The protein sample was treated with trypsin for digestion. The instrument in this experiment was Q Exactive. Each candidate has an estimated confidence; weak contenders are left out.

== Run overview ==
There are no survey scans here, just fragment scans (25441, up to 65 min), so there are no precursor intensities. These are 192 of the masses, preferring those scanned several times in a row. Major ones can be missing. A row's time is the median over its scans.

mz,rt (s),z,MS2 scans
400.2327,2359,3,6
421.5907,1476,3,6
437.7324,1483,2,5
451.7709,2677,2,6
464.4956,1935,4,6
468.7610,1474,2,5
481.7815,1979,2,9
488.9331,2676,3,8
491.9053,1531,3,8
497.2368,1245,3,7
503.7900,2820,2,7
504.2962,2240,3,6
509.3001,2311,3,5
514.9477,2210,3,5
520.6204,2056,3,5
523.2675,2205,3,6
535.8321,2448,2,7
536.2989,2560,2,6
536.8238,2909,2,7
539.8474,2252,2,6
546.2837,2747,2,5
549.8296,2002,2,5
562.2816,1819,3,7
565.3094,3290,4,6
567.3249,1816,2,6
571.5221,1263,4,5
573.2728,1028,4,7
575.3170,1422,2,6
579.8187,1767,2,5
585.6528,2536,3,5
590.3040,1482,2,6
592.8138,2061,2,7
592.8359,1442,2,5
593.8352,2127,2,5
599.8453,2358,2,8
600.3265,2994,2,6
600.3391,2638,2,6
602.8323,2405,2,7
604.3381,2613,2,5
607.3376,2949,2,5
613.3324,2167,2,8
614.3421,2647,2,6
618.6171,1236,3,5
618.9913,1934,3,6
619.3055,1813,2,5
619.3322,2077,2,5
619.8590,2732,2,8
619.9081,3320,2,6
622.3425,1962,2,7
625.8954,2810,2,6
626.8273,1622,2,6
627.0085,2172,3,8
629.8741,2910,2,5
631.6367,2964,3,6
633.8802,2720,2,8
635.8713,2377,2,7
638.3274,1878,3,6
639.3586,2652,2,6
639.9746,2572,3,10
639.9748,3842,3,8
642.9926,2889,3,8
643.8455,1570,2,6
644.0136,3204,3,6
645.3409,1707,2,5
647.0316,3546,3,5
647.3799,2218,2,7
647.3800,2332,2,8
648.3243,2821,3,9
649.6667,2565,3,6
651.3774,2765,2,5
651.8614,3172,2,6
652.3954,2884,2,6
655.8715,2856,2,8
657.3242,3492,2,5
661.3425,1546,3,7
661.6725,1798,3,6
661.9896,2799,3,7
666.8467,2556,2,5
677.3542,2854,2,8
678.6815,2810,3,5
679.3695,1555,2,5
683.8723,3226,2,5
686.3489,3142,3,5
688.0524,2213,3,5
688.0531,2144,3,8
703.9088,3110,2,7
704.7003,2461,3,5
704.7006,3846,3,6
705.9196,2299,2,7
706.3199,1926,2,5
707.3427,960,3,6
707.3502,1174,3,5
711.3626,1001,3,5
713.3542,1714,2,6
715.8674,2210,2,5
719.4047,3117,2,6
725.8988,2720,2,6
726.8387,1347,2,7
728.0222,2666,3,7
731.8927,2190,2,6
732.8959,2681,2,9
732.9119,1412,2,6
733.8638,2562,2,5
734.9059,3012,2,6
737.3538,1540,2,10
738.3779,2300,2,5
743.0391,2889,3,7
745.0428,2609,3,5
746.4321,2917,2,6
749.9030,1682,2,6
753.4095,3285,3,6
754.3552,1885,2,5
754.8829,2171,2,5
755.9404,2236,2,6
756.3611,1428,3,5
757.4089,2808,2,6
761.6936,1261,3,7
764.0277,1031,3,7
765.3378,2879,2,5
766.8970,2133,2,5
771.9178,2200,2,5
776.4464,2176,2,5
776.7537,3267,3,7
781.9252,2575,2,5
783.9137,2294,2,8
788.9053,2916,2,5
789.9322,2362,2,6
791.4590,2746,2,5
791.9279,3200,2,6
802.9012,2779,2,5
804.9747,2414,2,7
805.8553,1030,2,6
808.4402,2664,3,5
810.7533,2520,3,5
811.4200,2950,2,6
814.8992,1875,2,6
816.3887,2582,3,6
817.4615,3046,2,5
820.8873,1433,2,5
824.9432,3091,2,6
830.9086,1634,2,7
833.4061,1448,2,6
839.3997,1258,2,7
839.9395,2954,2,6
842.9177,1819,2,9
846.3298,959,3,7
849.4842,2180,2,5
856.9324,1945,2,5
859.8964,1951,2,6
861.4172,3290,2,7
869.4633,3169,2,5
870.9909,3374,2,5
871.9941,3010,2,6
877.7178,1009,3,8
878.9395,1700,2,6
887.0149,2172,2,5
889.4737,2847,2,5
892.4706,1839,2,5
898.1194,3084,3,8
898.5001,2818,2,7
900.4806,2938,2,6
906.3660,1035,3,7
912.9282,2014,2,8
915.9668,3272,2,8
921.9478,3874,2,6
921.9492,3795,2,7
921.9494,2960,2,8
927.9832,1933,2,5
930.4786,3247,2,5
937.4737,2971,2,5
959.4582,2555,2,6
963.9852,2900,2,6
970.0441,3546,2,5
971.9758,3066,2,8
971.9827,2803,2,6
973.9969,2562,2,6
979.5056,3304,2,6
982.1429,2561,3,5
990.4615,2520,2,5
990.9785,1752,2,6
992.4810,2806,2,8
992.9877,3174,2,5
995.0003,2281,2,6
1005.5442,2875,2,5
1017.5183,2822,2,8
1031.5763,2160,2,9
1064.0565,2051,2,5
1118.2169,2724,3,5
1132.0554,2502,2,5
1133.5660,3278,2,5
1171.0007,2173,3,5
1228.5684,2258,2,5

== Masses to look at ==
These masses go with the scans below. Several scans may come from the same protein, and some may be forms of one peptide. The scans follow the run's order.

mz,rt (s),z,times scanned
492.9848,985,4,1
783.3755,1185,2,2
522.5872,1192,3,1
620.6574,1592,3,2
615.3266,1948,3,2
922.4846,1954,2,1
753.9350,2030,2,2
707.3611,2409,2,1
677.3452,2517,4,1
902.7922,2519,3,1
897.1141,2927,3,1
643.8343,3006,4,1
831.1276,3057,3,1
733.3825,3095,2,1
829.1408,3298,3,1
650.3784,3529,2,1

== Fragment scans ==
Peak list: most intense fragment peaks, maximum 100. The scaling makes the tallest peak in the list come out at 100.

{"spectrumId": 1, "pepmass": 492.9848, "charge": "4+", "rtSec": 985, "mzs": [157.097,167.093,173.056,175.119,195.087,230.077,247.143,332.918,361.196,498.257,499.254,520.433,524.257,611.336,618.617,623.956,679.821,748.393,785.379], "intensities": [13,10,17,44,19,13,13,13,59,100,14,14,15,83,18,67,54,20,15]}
Peptide call: VGDGAGHQQQENHLHWR
How sure: confident, 99%
Runners-up: none
What each peak is: 175.119 (y1 +R), 361.196 (y2 +W), 498.257 (y3 +H), 611.336 (y4 +L), 748.393 (y5 +H), 785.379 (y12^2), 623.956 (y16^3), 157.097 (b2 +VG), 679.821 (y10-NH3^2), 167.093 (int(GH-CO)), 173.056 (int(GD)), 195.087 (int(GH)), 230.077 (int(GDG))

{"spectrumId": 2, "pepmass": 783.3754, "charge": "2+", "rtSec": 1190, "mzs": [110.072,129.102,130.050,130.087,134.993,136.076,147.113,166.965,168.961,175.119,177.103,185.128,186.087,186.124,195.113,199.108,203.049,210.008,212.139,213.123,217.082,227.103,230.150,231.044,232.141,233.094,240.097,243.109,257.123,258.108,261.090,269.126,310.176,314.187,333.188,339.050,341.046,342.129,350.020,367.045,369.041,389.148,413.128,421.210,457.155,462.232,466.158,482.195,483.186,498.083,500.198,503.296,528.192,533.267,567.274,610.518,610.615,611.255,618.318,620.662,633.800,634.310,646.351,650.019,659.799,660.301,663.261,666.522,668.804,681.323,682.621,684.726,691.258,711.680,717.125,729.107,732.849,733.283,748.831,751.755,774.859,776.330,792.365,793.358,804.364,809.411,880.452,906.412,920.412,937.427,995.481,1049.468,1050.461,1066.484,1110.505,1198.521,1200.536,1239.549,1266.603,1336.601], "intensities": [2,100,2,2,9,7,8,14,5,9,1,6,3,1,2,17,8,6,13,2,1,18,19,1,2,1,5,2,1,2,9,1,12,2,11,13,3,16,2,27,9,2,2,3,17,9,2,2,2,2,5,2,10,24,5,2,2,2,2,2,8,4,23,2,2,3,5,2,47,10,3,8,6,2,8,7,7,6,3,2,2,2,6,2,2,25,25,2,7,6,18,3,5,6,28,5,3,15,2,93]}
Peptide call: TKPEDDAYLAETGR
How sure: confident, 99%
Runners-up: none
What each peak is: 175.119 (y1 +R), 232.141 (y2 +G), 333.188 (y3 +T), 462.232 (y4 +E), 533.267 (y5 +A), 646.351 (y6 +L), 809.411 (y7 +Y), 880.452 (y8 +A), 995.481 (y9 +D), 1110.505 (y10 +D), 1239.549 (y11 +E), 1336.601 (y12 +P), 668.804 (y12^2), 732.849 (y13^2 +K), 230.150 (b2 +TK), 659.799 (y12-H2O^2), 212.139 (b2-H2O), 213.123 (b2-NH3), 310.176 (b3-NH3), 774.859 (parent-NH3^2), 185.128 (int(LA)), 199.108 (int(PE-CO)), 227.103 (int(PE)), 342.129 (int(PED)), 457.155 (int(PEDD)), 528.192 (int(PEDDA)), 691.258 (int(PEDDAY)), 136.076 (immonium Y), 660.301 (y12-H2O^2+i)

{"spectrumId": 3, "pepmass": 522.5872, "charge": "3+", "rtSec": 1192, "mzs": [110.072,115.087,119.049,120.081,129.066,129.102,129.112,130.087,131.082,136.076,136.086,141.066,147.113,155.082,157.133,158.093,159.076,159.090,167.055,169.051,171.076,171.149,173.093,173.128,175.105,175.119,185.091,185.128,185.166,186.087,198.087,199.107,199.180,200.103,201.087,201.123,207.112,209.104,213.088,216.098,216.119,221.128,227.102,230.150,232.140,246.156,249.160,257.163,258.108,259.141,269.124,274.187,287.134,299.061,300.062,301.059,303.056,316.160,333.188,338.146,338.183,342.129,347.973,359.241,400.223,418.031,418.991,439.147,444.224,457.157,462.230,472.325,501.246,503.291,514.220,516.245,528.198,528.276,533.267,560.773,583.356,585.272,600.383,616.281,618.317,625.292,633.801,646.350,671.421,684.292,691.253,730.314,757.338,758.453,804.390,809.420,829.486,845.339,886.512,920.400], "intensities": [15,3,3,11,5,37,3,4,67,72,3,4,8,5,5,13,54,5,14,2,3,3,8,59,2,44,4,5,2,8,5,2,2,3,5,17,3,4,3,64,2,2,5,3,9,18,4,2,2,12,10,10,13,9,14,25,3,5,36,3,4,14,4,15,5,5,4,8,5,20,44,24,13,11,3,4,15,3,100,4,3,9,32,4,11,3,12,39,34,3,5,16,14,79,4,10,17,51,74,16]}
Same neutral mass as scan 2, in a different charge state and at about the same time. Recurring here: that scan's b2, y1, y2, y3, y4, y5, y6 and y7.
Peptide call: TKPEDDAYLAETGR
How sure: confident, 99%
Runners-up: none
What each peak is: 175.119 (y1 +R), 232.140 (y2 +G), 333.188 (y3 +T), 462.230 (y4 +E), 533.267 (y5 +A), 646.350 (y6 +L), 809.420 (y7 +Y), 230.150 (b2 +TK), 757.338 (b7), 920.400 (b8 +Y), 158.093 (y1-NH3), 316.160 (y3-NH3), 444.224 (y4-H2O), 516.245 (y5-NH3), 342.129 (int(PED)), 457.157 (int(PEDD)), 691.253 (int(PEDDAY)), 136.076 (immonium Y)
Probably mixed in: SAGASAQLIAR [z=2] - 159.076 (b2), 216.098 (b3), 246.156 (y2), 287.134 (b4), 359.241 (y3), 472.325 (y4), 600.383 (y5), 671.421 (y6), 758.453 (y7), 829.486 (y8), 886.512 (y9)

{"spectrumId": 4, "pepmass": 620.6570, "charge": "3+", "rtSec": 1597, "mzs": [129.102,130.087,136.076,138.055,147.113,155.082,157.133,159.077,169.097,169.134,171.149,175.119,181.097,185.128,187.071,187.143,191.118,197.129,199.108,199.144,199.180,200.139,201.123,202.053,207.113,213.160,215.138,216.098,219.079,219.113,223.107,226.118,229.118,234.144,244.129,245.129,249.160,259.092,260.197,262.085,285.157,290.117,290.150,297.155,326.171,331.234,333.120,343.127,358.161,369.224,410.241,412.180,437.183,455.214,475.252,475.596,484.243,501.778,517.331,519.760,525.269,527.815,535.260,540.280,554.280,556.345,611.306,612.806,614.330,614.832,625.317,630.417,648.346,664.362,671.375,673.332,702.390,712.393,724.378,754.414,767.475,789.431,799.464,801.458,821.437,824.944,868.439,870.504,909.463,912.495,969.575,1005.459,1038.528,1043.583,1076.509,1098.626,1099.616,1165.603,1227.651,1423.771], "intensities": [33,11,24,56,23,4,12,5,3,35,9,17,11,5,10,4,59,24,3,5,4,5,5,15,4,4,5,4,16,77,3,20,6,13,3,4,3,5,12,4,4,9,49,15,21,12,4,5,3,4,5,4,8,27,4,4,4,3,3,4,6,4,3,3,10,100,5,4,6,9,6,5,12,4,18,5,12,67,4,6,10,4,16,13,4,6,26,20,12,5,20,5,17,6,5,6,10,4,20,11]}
Peptide call: FAAM[+15.9949]PVEEVAKDPQALK
How sure: confident, 99%
Runners-up: none
What each peak is: 147.113 (y1 +K), 260.197 (y2 +L), 331.234 (y3 +A), 556.345 (y5 +PQ), 671.375 (y6 +D), 799.464 (y7 +K), 870.504 (y8 +A), 969.575 (y9 +V), 1098.626 (y10 +E), 1227.651 (y11 +E), 614.330 (y11^2), 1423.771 (y13 +PV), 712.393 (y13^2), 821.437 (y15^2 +AM[+15.9949]), 219.113 (b2 +FA), 290.150 (b3 +A), 437.183 (b4 +M[+15.9949]), 129.102 (y1-H2O), 130.087 (y1-NH3), 789.431 (y15-CH4SO^2), 191.118 (a2), 157.133 (int(AL-CO)), 169.134 (int(PV-CO)), 185.128 (int(AL)), 197.129 (int(PV)), 200.139 (int(AK)), 201.123 (int(VE-CO)), 219.079 (int(AM[+15.9949])), 226.118 (int(PQ)), 229.118 (int(VE)), 244.129 (int(KD)), 259.092 (int(EE)), 290.117 (int(AAM[+15.9949])), 297.155 (int(PQA)), 326.171 (int(PVE)), 358.161 (int(VEE)), 410.241 (int(PQAL)), 412.180 (int(DPQA)), 455.214 (int(PVEE)), 554.280 (int(PVEEV)), 625.317 (int(PVEEVA))

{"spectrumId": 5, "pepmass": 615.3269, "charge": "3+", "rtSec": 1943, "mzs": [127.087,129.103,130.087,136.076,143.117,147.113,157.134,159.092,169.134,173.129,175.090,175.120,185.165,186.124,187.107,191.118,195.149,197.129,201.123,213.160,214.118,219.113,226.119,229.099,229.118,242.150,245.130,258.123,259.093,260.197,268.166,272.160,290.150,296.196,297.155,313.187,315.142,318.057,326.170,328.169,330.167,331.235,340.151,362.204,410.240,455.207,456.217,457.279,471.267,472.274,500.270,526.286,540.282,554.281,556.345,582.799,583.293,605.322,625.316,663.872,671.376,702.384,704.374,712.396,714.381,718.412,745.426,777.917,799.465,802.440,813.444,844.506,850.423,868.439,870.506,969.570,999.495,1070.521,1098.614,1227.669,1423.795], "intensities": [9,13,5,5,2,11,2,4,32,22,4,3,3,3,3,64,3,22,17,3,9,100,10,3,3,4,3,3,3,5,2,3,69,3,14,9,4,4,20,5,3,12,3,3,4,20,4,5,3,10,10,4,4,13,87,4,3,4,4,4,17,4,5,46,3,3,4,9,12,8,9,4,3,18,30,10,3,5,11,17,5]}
Against scan 4, the neutral mass is about 15.99 Da lighter. Shared peaks include that scan's y6, y7, y8, y9, y10, y11, y13 and y13^2. Shifted by that mass, divided by the ion's charge: that scan's y15^2 to 813.444.
Peptide call: FAAMPVEEVAKDPQALK
How sure: confident, 99%
Runners-up: none
What each peak is: 147.113 (y1 +K), 260.197 (y2 +L), 331.235 (y3 +A), 556.345 (y5 +PQ), 671.376 (y6 +D), 799.465 (y7 +K), 870.506 (y8 +A), 969.570 (y9 +V), 1098.614 (y10 +E), 1227.669 (y11 +E), 663.872 (y12^2 +V), 1423.795 (y13 +P), 712.396 (y13^2), 777.917 (y14^2 +M), 813.444 (y15^2 +A), 219.113 (b2 +FA), 290.150 (b3 +A), 129.103 (y1-H2O), 130.087 (y1-NH3), 605.322 (y11-H2O^2), 191.118 (a2), 169.134 (int(PV-CO)), 197.129 (int(PV)), 201.123 (int(VE-CO)), 226.119 (int(PQ)), 229.099 (int(MP)), 229.118 (int(VE)), 259.093 (int(EE)), 297.155 (int(PQA)), 313.187 (int(QAL)), 326.170 (int(PVE)), 328.169 (int(MPV)), 410.240 (int(PQAL)), 554.281 (int(PVEEV)), 625.316 (int(PVEEVA))

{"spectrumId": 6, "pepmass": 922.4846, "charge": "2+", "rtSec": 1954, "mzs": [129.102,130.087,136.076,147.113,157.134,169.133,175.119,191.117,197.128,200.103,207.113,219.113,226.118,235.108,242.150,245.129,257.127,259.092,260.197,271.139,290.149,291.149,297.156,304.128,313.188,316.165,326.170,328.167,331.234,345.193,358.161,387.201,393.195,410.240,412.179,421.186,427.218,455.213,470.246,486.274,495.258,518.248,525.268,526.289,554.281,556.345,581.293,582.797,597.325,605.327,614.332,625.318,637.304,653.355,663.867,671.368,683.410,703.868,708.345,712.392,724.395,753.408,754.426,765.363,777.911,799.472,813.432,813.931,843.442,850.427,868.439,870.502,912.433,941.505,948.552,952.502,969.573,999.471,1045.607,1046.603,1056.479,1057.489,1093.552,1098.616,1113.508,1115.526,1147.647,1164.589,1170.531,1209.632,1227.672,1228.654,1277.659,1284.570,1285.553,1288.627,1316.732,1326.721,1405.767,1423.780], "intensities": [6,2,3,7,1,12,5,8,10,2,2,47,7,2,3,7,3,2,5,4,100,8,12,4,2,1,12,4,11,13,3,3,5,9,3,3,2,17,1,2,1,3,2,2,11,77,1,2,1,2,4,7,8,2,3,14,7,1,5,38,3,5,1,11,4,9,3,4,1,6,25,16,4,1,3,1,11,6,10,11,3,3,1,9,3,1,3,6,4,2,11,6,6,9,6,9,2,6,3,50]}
The same neutral mass as scan 5, at another charge and at about the same time. The peaks in common include that scan's y8, y9, y10, y12^2, y13, y13^2, y14^2 and y15^2.
Peptide call: FAAMPVEEVAKDPQALK
How sure: confident, 99%
Runners-up: none
What each peak is: 147.113 (y1 +K), 260.197 (y2 +L), 331.234 (y3 +A), 556.345 (y5 +PQ), 671.368 (y6 +D), 799.472 (y7 +K), 870.502 (y8 +A), 969.573 (y9 +V), 1098.616 (y10 +E), 614.332 (y11^2 +E), 1326.721 (y12 +V), 663.867 (y12^2), 1423.780 (y13 +P), 712.392 (y13^2), 777.911 (y14^2 +M), 813.432 (y15^2 +A), 219.113 (b2 +FA), 290.149 (b3 +A), 421.186 (b4 +M), 518.248 (b5 +P), 1288.627 (b12), 129.102 (y1-H2O), 130.087 (y1-NH3), 653.355 (y6-H2O), 605.327 (y11-H2O^2), 1405.767 (y13-H2O), 191.117 (a2), 393.195 (a4), 169.133 (int(PV-CO)), 197.128 (int(PV)), 200.103 (int(QA)), 226.118 (int(PQ)), 259.092 (int(EE)), 297.156 (int(PQA)), 313.188 (int(QAL)), 326.170 (int(PVE)), 328.167 (int(MPV)), 358.161 (int(VEE)), 410.240 (int(PQAL)), 455.213 (int(PVEE)), 554.281 (int(PVEEV)), 625.318 (int(PVEEVA)), 813.931 (y15^2+i)

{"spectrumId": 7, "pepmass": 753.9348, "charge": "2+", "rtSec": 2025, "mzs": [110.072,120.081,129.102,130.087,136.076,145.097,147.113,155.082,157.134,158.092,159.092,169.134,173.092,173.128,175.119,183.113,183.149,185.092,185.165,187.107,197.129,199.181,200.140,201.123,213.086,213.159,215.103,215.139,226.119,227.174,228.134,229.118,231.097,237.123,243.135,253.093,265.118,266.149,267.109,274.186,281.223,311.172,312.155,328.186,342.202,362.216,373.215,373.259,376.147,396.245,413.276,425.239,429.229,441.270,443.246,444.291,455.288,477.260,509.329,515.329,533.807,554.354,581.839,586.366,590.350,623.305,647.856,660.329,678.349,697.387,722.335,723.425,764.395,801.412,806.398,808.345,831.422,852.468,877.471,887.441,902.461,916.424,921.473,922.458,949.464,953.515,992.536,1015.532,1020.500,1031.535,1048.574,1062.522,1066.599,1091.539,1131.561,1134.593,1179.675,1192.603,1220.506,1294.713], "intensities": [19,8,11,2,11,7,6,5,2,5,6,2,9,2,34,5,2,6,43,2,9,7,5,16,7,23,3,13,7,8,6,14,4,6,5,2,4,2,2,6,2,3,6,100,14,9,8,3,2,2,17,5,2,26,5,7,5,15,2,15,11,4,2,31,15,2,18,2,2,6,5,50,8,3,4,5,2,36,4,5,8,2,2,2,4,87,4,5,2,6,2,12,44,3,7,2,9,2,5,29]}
Peptide call: IVDLLTEHAAAVVR
How sure: confident, 99%
Runners-up: none
What each peak is: 175.119 (y1 +R), 274.186 (y2 +V), 373.259 (y3 +V), 444.291 (y4 +A), 515.329 (y5 +A), 586.366 (y6 +A), 723.425 (y7 +H), 362.216 (y7^2), 852.468 (y8 +E), 953.515 (y9 +T), 477.260 (y9^2), 1066.599 (y10 +L), 533.807 (y10^2), 1179.675 (y11 +L), 590.350 (y11^2), 1294.713 (y12 +D), 647.856 (y12^2), 697.387 (y13^2 +V), 213.159 (b2 +IV), 328.186 (b3 +D), 441.270 (b4 +L), 554.354 (b5 +L), 992.536 (b9), 158.092 (y1-NH3), 185.165 (a2), 413.276 (a4), 187.107 (int(VD-CO)), 197.129 (int(LT-H2O)), 199.181 (int(LL-CO)), 201.123 (int(DL-CO)), 213.086 (int(TE-H2O)), 215.103 (int(VD)), 215.139 (int(LT)), 227.174 (int(LL)), 229.118 (int(DL)), 231.097 (int(TE)), 267.109 (int(EH)), 342.202 (int(DLL)), 443.246 (int(DLLT)), 110.072 (immonium H)

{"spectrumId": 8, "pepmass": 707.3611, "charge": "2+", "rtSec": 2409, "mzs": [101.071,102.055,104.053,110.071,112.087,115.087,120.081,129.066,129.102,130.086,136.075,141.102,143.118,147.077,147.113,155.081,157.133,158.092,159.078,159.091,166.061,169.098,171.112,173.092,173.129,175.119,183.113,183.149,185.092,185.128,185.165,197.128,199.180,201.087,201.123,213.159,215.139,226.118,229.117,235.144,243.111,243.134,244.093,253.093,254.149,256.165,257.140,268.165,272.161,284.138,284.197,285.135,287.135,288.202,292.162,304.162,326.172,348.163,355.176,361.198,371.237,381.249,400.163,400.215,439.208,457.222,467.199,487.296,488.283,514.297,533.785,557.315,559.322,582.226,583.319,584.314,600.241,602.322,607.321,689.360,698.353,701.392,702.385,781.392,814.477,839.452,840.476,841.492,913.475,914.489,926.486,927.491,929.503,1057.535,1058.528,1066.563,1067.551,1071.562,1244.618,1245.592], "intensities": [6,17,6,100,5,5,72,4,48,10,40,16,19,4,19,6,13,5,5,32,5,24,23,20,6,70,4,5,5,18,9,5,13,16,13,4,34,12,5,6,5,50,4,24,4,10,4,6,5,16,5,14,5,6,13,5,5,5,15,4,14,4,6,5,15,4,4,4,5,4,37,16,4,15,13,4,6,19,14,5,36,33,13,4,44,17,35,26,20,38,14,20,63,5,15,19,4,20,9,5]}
Peptide call: EAFHDLVNALER
How sure: confident, 99%
Runners-up: none
What each peak is: 175.119 (y1 +R), 304.162 (y2 +E), 488.283 (y4 +AL), 602.322 (y5 +N), 701.392 (y6 +V), 814.477 (y7 +L), 929.503 (y8 +D), 1066.563 (y9 +H), 533.785 (y9^2), 607.321 (y10^2 +F), 201.087 (b2 +EA), 600.241 (b5 +FHD), 158.092 (y1-NH3), 287.135 (y2-NH3), 400.215 (y3-NH3), 584.314 (y5-H2O), 467.199 (b4-H2O), 582.226 (b5-H2O), 348.163 (b6-H2O^2), 102.055 (a1), 173.092 (a2), 698.353 (parent-H2O^2), 400.163 (int(FHD)), 110.071 (immonium H), 112.087 (immonium R-NH3), 120.081 (immonium F)

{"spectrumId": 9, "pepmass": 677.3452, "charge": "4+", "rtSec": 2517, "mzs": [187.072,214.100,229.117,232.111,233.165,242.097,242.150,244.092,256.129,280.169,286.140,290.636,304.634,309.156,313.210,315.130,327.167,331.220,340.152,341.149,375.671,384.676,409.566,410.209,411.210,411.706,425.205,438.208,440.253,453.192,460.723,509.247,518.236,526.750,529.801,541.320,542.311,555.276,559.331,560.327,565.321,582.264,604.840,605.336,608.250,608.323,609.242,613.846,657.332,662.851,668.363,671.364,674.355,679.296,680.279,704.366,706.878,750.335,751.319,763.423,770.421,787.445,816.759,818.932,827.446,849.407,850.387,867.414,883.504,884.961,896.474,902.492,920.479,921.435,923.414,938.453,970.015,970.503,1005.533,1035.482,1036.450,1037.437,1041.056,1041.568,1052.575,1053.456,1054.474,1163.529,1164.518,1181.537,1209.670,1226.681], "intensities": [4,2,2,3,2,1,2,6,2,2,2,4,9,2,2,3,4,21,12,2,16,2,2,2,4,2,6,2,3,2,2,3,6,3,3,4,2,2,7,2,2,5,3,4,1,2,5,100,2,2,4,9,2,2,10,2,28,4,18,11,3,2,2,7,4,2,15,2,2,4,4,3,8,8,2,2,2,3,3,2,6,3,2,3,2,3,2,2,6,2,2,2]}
Peptide call: QMGATHAAVADQLADPASAILDIDRR
How sure: confident, 99%
Runners-up: none
What each peak is: 331.220 (y2 +RR), 559.331 (y4 +ID), 280.169 (y4^2), 674.355 (y5 +D), 787.445 (y6 +L), 529.801 (y9^2 +SAI), 565.321 (y10^2 +A), 1226.681 (y11 +P), 613.846 (y11^2), 409.566 (y11^3), 671.364 (y12^2 +D), 706.878 (y13^2 +A), 763.423 (y14^2 +L), 827.446 (y15^2 +Q), 884.961 (y16^2 +D), 920.479 (y17^2 +A), 970.015 (y18^2 +V), 1005.533 (y19^2 +A), 1041.056 (y20^2 +A), 384.676 (b8^2), 867.414 (b9 +V), 938.453 (b10 +A), 1181.537 (b12 +DQ), 313.210 (y2-H2O), 541.320 (y4-H2O), 657.332 (y5-NH3), 770.421 (y6-NH3), 883.504 (y7-NH3), 1041.568 (y9-NH3), 1209.670 (y11-NH3), 604.840 (y11-H2O^2), 605.336 (y11-NH3^2), 662.851 (y12-NH3^2), 818.932 (y15-NH3^2), 242.097 (b2-H2O), 609.242 (b6-NH3), 304.634 (b6-H2O^2), 679.296 (b7-H2O), 680.279 (b7-NH3), 340.152 (b7-H2O^2), 750.335 (b8-H2O), 751.319 (b8-NH3), 375.671 (b8-H2O^2), 849.407 (b9-H2O), 850.387 (b9-NH3), 425.205 (b9-H2O^2), 460.723 (b10-H2O^2), 1036.450 (b11-NH3), 518.236 (b11-H2O^2), 1163.529 (b12-H2O), 1164.518 (b12-NH3), 582.264 (b12-H2O^2), 232.111 (a2), 187.072 (int(AD)), 229.117 (int(LD)), 242.150 (int(QL)), 244.092 (int(DQ)), 256.129 (int(PAS)), 286.140 (int(VAD)), 315.130 (int(ADQ)), 327.167 (int(PASA)), 440.253 (int(PASAI))

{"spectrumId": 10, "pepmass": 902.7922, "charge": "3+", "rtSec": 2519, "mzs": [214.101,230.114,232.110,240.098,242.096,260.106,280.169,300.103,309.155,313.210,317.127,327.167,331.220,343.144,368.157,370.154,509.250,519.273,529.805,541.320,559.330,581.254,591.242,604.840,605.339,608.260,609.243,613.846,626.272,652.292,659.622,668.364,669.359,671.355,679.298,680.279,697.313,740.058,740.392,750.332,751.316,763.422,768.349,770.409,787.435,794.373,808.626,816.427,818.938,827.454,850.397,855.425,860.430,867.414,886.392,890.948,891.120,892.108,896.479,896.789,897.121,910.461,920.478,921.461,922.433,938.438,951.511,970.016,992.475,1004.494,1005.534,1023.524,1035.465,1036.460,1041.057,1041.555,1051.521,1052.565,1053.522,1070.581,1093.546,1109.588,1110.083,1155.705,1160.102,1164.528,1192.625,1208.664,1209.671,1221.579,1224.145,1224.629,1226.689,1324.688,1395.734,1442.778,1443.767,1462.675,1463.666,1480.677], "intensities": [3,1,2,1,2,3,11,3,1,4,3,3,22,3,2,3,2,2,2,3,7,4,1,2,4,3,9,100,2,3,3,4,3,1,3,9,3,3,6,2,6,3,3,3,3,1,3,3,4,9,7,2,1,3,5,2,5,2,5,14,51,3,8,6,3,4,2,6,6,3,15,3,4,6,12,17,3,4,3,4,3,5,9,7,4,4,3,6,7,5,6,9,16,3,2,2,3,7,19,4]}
Same neutral mass as scan 9, at another charge and at about the same time. Shared peaks include that scan's y11^2, y12^2, y14^2, y15^2, y17^2, y18^2, y19^2 and y20^2.
Peptide call: QMGATHAAVADQLADPASAILDIDRR
How sure: confident, 99%
Runners-up: none
What each peak is: 331.220 (y2 +RR), 559.330 (y4 +ID), 280.169 (y4^2), 787.435 (y6 +LD), 529.805 (y9^2 +SAI), 1226.689 (y11 +PA), 613.846 (y11^2), 671.355 (y12^2 +D), 763.422 (y14^2 +LA), 827.454 (y15^2 +Q), 920.478 (y17^2 +AD), 970.016 (y18^2 +V), 1005.534 (y19^2 +A), 1041.057 (y20^2 +A), 1109.588 (y21^2 +H), 1160.102 (y22^2 +T), 1224.145 (y24^2 +GA), 816.427 (y24^3), 260.106 (b2 +QM), 317.127 (b3 +G), 626.272 (b6 +ATH), 697.313 (b7 +A), 768.349 (b8 +A), 867.414 (b9 +V), 938.438 (b10 +A), 1480.677 (b15), 313.210 (y2-H2O), 541.320 (y4-H2O), 770.409 (y6-NH3), 1041.555 (y9-NH3), 1208.664 (y11-H2O), 1209.671 (y11-NH3), 604.840 (y11-H2O^2), 605.339 (y11-NH3^2), 1324.688 (y12-NH3), 1395.734 (y13-NH3), 818.938 (y15-NH3^2), 242.096 (b2-H2O), 300.103 (b3-NH3), 370.154 (b4-H2O), 608.260 (b6-H2O), 609.243 (b6-NH3), 679.298 (b7-H2O), 680.279 (b7-NH3), 750.332 (b8-H2O), 751.316 (b8-NH3), 850.397 (b9-NH3), 1035.465 (b11-H2O), 1036.460 (b11-NH3), 1164.528 (b12-NH3), 1462.675 (b15-H2O), 1463.666 (b15-NH3), 232.110 (a2), 910.461 (a10), 896.789 (parent-H2O^3), 897.121 (parent-NH3^3), 230.114 (int(GAT)), 327.167 (int(PASA)), 1110.083 (y21^2+i)

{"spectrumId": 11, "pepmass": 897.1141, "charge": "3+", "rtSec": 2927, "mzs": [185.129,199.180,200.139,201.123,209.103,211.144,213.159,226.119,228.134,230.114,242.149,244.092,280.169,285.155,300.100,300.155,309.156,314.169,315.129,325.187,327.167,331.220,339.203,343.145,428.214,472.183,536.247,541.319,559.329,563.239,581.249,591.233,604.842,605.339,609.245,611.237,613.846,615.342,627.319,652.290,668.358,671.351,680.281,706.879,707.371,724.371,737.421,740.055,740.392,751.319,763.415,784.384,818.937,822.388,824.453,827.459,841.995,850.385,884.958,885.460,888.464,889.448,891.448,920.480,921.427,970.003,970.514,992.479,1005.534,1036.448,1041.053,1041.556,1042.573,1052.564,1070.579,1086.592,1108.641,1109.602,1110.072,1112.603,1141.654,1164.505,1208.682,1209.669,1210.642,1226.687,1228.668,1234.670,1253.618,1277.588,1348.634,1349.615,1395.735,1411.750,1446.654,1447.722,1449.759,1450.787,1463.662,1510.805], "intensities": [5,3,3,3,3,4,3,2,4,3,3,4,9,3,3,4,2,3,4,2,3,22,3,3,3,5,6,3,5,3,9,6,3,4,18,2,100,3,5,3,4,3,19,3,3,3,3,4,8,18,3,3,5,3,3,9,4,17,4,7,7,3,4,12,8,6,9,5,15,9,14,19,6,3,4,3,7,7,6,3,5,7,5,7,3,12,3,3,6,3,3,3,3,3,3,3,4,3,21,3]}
Against scan 9, this peptide measures about 17.03 Da lighter. The peaks in common include scan 9's y13^2, y14^2, y15^2, y16^2, y17^2, y18^2, y19^2 and y20^2. Shifted by that mass: scan 9's b9 to 850.385, b10 to 921.427, b12 to 1164.505.
Peptide call: [-17.0265]-QMGATHAAVADQLADPASAILDIDRR
How sure: confident, 99%
Runners-up: none
What each peak is: 331.220 (y2 +RR), 559.329 (y4 +ID), 280.169 (y4^2), 1226.687 (y11), 613.846 (y11^2), 671.351 (y12^2 +D), 706.879 (y13^2 +A), 763.415 (y14^2 +L), 827.459 (y15^2 +Q), 884.958 (y16^2 +D), 920.480 (y17^2 +A), 970.003 (y18^2 +V), 1005.534 (y19^2 +A), 1041.053 (y20^2 +A), 1109.602 (y21^2 +H), 300.100 (b3 +[-17.0265]-QMG), 472.183 (b5 +AT), 609.245 (b6 +H), 680.281 (b7 +A), 751.319 (b8 +A), 850.385 (b9 +V), 921.427 (b10 +A), 1036.448 (b11 +D), 1164.505 (b12 +Q), 1277.588 (b13 +L), 1348.634 (b14 +A), 1463.662 (b15 +D), 541.319 (y4-H2O), 1041.556 (y9-NH3), 1112.603 (y10-NH3), 1208.682 (y11-H2O), 1209.669 (y11-NH3), 604.842 (y11-H2O^2), 605.339 (y11-NH3^2), 1395.735 (y13-NH3), 818.937 (y15-NH3^2), 591.233 (b6-H2O), 1446.654 (b15-NH3), 581.249 (a6), 652.290 (a7), 822.388 (a9), 891.448 (parent-NH3^3), 185.129 (int(LA)), 209.103 (int(HA)), 230.114 (int(GAT)), 242.149 (int(QL)), 244.092 (int(DQ)), 300.155 (int(LAD)), 315.129 (int(ADQ)), 327.167 (int(PASA)), 428.214 (int(ADQL)), 885.460 (y16^2+i), 970.514 (y18^2+i)

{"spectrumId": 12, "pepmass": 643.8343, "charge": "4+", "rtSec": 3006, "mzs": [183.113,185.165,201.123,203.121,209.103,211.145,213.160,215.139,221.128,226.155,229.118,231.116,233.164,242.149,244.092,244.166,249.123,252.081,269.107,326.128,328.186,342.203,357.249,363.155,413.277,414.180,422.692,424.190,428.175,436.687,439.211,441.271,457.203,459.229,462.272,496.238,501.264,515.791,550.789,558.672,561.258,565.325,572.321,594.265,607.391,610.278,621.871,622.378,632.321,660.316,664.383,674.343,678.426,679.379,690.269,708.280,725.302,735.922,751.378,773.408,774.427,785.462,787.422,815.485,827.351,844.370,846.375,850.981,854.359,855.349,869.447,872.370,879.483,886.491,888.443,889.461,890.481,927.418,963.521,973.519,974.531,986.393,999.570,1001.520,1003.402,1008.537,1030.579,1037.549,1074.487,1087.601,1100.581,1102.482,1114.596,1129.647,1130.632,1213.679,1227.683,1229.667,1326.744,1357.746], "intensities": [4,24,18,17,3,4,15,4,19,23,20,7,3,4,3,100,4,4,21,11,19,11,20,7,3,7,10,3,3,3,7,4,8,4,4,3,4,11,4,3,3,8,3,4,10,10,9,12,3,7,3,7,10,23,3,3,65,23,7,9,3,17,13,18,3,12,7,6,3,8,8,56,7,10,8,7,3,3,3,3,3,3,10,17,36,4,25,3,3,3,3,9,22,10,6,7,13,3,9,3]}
Peptide call: MHGLGNDFMVLDLVSQHAHILPK
How sure: confident, 99%
Runners-up: none
What each peak is: 244.166 (y2 +PK), 357.249 (y3 +L), 607.391 (y5 +HI), 678.426 (y6 +A), 815.485 (y7 +H), 1030.579 (y9 +SQ), 515.791 (y9^2), 1129.647 (y10 +V), 565.325 (y10^2), 621.871 (y11^2 +L), 1357.746 (y12 +D), 679.379 (y12^2), 735.922 (y13^2 +L), 785.462 (y14^2 +V), 850.981 (y15^2 +M), 269.107 (b2 +MH), 326.128 (b3 +G), 439.211 (b4 +L), 496.238 (b5 +G), 610.278 (b6 +N), 725.302 (b7 +D), 363.155 (b7^2), 872.370 (b8 +F), 436.687 (b8^2), 1003.402 (b9 +M), 1102.482 (b10 +V), 226.155 (y2-H2O), 973.519 (y17-NH3^2), 708.280 (b7-NH3), 854.359 (b8-H2O), 855.349 (b8-NH3), 428.175 (b8-NH3^2), 986.393 (b9-NH3), 844.370 (a8), 1074.487 (a10), 185.165 (int(VL-CO)), 201.123 (int(LD-CO)), 203.121 (int(MV-CO)), 209.103 (int(HA)), 211.145 (int(LP)), 213.160 (int(VL)), 229.118 (int(LD)), 231.116 (int(MV)), 328.186 (int(VLD)), 342.203 (int(LDL)), 424.190 (int(SQHA)), 441.271 (int(VLDL)), 459.229 (int(MVLD)), 622.378 (y11^2+i)

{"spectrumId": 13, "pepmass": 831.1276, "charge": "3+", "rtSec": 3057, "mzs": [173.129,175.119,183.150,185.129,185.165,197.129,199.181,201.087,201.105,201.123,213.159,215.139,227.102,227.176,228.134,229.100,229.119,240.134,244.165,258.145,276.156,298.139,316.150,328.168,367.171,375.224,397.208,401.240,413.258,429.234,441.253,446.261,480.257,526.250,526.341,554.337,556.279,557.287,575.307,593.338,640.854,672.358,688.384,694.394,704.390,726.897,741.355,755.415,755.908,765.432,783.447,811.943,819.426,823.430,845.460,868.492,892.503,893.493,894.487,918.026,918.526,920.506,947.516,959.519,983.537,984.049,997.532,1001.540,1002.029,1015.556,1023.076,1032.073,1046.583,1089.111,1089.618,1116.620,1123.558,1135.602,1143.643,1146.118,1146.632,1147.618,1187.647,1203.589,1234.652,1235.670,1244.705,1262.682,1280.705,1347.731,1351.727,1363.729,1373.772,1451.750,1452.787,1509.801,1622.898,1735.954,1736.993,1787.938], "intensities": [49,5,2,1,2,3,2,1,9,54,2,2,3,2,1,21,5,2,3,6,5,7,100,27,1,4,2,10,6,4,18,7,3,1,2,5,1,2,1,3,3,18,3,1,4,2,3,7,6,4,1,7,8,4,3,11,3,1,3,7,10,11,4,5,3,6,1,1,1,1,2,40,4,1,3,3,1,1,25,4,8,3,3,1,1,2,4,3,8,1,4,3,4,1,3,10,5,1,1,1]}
Peptide call: SLDIPMVILGTAHPVKFPEAVEK
How sure: confident, 99%
Runners-up: none
What each peak is: 276.156 (y2 +EK), 375.224 (y3 +V), 446.261 (y4 +A), 575.307 (y5 +E), 672.358 (y6 +P), 819.426 (y7 +F), 947.516 (y8 +K), 1046.583 (y9 +V), 1143.643 (y10 +P), 1280.705 (y11 +H), 640.854 (y11^2), 1351.727 (y12 +A), 1452.787 (y13 +T), 726.897 (y13^2), 1509.801 (y14 +G), 755.415 (y14^2), 1622.898 (y15 +L), 811.943 (y15^2), 1735.954 (y16 +I), 868.492 (y16^2), 918.026 (y17^2 +V), 983.537 (y18^2 +M), 1032.073 (y19^2 +P), 1146.118 (y21^2 +DI), 201.123 (b2 +SL), 316.150 (b3 +D), 429.234 (b4 +I), 258.145 (y2-H2O), 557.287 (y5-H2O), 328.168 (y6-NH3^2), 1262.682 (y11-H2O), 1023.076 (y19-H2O^2), 298.139 (b3-H2O), 173.129 (a2), 401.240 (a4), 185.165 (int(VI-CO)), 197.129 (int(PV)), 199.181 (int(IL-CO)), 201.087 (int(EA)), 201.105 (int(PM-CO)), 213.159 (int(VI)), 227.102 (int(PE)), 227.176 (int(IL)), 229.100 (int(PM)), 229.119 (int(LD)), 367.171 (int(GTAH)), 397.208 (int(PEAV)), 441.253 (int(IPMV)), 526.250 (int(PEAVE)), 554.337 (int(PMVIL)), 918.526 (y17^2+i)

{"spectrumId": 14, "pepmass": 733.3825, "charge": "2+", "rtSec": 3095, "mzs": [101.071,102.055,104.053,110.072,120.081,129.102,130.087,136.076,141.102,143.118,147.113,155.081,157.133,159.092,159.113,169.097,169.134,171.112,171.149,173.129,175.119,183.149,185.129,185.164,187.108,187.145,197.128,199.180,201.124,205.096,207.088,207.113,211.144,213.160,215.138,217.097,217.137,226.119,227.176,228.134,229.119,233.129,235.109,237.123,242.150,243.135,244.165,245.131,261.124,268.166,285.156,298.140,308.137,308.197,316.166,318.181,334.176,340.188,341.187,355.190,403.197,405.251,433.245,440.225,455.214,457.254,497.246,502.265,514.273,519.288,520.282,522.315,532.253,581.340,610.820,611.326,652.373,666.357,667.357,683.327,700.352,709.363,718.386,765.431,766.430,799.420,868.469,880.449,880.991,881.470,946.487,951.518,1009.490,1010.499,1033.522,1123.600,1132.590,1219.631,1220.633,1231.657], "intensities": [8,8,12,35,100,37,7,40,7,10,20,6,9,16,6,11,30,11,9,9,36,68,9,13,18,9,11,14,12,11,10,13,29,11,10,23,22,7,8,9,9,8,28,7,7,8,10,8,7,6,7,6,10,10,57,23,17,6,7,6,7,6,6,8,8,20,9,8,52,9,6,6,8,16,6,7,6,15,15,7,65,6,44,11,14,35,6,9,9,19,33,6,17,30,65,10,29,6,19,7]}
Peptide call: FSVVSFVWGPGQR
How sure: confident, 99%
Runners-up: none
What each peak is: 175.119 (y1 +R), 457.254 (y4 +PGQ), 514.273 (y5 +G), 700.352 (y6 +W), 799.420 (y7 +V), 946.487 (y8 +F), 1033.522 (y9 +S), 1132.590 (y10 +V), 1231.657 (y11 +V), 235.109 (b2 +FS), 334.176 (b3 +V), 433.245 (b4 +V), 520.282 (b5 +S), 440.225 (y4-NH3), 497.246 (y5-NH3), 683.327 (y6-NH3), 217.097 (b2-H2O), 316.166 (b3-H2O), 502.265 (b5-H2O), 207.113 (a2), 405.251 (a4), 101.071 (immonium Q), 120.081 (immonium F), 159.092 (immonium W)

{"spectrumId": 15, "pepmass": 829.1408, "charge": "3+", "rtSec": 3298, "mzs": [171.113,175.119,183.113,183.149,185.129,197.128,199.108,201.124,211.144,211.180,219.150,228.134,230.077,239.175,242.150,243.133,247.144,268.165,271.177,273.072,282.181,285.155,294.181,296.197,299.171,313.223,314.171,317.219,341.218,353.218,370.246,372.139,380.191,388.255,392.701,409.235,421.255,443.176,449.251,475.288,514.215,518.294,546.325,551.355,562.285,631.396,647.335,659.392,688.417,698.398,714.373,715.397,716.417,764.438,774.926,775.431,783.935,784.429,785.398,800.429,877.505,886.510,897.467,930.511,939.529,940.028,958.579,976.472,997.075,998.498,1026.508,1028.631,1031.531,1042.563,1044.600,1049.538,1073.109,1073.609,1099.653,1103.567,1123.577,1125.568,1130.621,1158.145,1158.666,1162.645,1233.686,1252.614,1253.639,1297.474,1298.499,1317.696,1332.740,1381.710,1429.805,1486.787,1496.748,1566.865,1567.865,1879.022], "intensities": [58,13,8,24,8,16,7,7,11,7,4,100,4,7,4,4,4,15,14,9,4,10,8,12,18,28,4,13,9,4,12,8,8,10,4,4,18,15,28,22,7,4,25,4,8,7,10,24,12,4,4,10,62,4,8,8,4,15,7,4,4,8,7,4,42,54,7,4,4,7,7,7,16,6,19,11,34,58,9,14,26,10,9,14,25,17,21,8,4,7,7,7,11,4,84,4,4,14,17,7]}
Peptide call: AVGLGPLPTLHPVAGFELGIASAGIK
How sure: confident, 99%
Runners-up: none
What each peak is: 317.219 (y3 +GIK), 388.255 (y4 +A), 475.288 (y5 +S), 546.325 (y6 +A), 1162.645 (y12), 1233.686 (y13 +A), 1332.740 (y14 +V), 1429.805 (y15 +P), 1566.865 (y16 +H), 783.935 (y16^2), 939.529 (y19^2 +PTL), 1044.600 (y21^2 +PL), 1073.109 (y22^2 +G), 171.113 (b2 +AV), 228.134 (b3 +G), 341.218 (b4 +L), 764.438 (b16^2), 370.246 (y4-H2O), 774.926 (y16-H2O^2), 997.075 (b21-H2O^2), 313.223 (a4), 183.149 (int(PL-CO)), 185.129 (int(IA)), 197.128 (int(PV)), 199.108 (int(PT)), 211.144 (int(PL)), 242.150 (int(GIA)), 243.133 (int(EL)), 268.165 (int(LGP)), 449.251 (int(PTLH)), 659.392 (int(PLPTLH)), 775.431 (y16-H2O^2+i), 940.028 (y19^2+i), 1073.609 (y22^2+i), 1567.865 (y16+i)
Probably mixed in: LKNDFDLEMPIAEWLDKEPELHEETLR [z=4] - 175.119 (y1), 518.294 (y4), 647.335 (y5), 1123.577 (y9), 1252.614 (y10)

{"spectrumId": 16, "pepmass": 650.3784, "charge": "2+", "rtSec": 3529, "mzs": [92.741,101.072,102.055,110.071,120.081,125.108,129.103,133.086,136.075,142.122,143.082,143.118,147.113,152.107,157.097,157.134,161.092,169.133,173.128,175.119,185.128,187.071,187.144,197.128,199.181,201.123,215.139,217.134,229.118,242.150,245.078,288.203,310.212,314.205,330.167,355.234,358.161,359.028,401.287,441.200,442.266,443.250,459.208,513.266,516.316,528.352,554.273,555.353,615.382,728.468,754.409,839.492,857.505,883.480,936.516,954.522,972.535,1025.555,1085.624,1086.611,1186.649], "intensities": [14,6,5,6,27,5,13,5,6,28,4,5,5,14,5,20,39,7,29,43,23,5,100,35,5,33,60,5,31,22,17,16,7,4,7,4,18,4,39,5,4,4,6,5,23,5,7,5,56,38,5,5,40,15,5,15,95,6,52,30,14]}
Peptide call: LTIDEIVDLIR
How sure: confident, 99%
Runners-up: none
What each peak is: 175.119 (y1 +R), 288.203 (y2 +I), 401.287 (y3 +L), 516.316 (y4 +D), 615.382 (y5 +V), 728.468 (y6 +I), 857.505 (y7 +E), 972.535 (y8 +D), 1085.624 (y9 +I), 215.139 (b2 +LT), 443.250 (b4 +ID), 839.492 (y7-H2O), 954.522 (y8-H2O), 197.128 (b2-H2O), 310.212 (b3-H2O), 187.144 (a2), 201.123 (int(ID-CO)), 229.118 (int(ID)), 245.078 (int(DE)), 330.167 (int(TID)), 358.161 (int(IDE)), 459.208 (int(TIDE)), 102.055 (immonium E)

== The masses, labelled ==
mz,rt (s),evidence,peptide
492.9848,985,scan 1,VGDGAGHQQQENHLHWR
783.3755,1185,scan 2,TKPEDDAYLAETGR
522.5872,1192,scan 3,TKPEDDAYLAETGR
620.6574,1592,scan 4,FAAM[+15.9949]PVEEVAKDPQALK
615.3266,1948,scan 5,FAAMPVEEVAKDPQALK
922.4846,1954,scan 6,FAAMPVEEVAKDPQALK
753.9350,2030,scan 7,IVDLLTEHAAAVVR
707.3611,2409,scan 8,EAFHDLVNALER
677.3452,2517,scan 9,QMGATHAAVADQLADPASAILDIDRR
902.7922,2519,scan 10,QMGATHAAVADQLADPASAILDIDRR
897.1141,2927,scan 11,[-17.0265]-QMGATHAAVADQLADPASAILDIDRR
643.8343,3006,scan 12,MHGLGNDFMVLDLVSQHAHILPK
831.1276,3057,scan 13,SLDIPMVILGTAHPVKFPEAVEK
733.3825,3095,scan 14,FSVVSFVWGPGQR
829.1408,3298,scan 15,AVGLGPLPTLHPVAGFELGIASAGIK
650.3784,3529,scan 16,LTIDEIVDLIR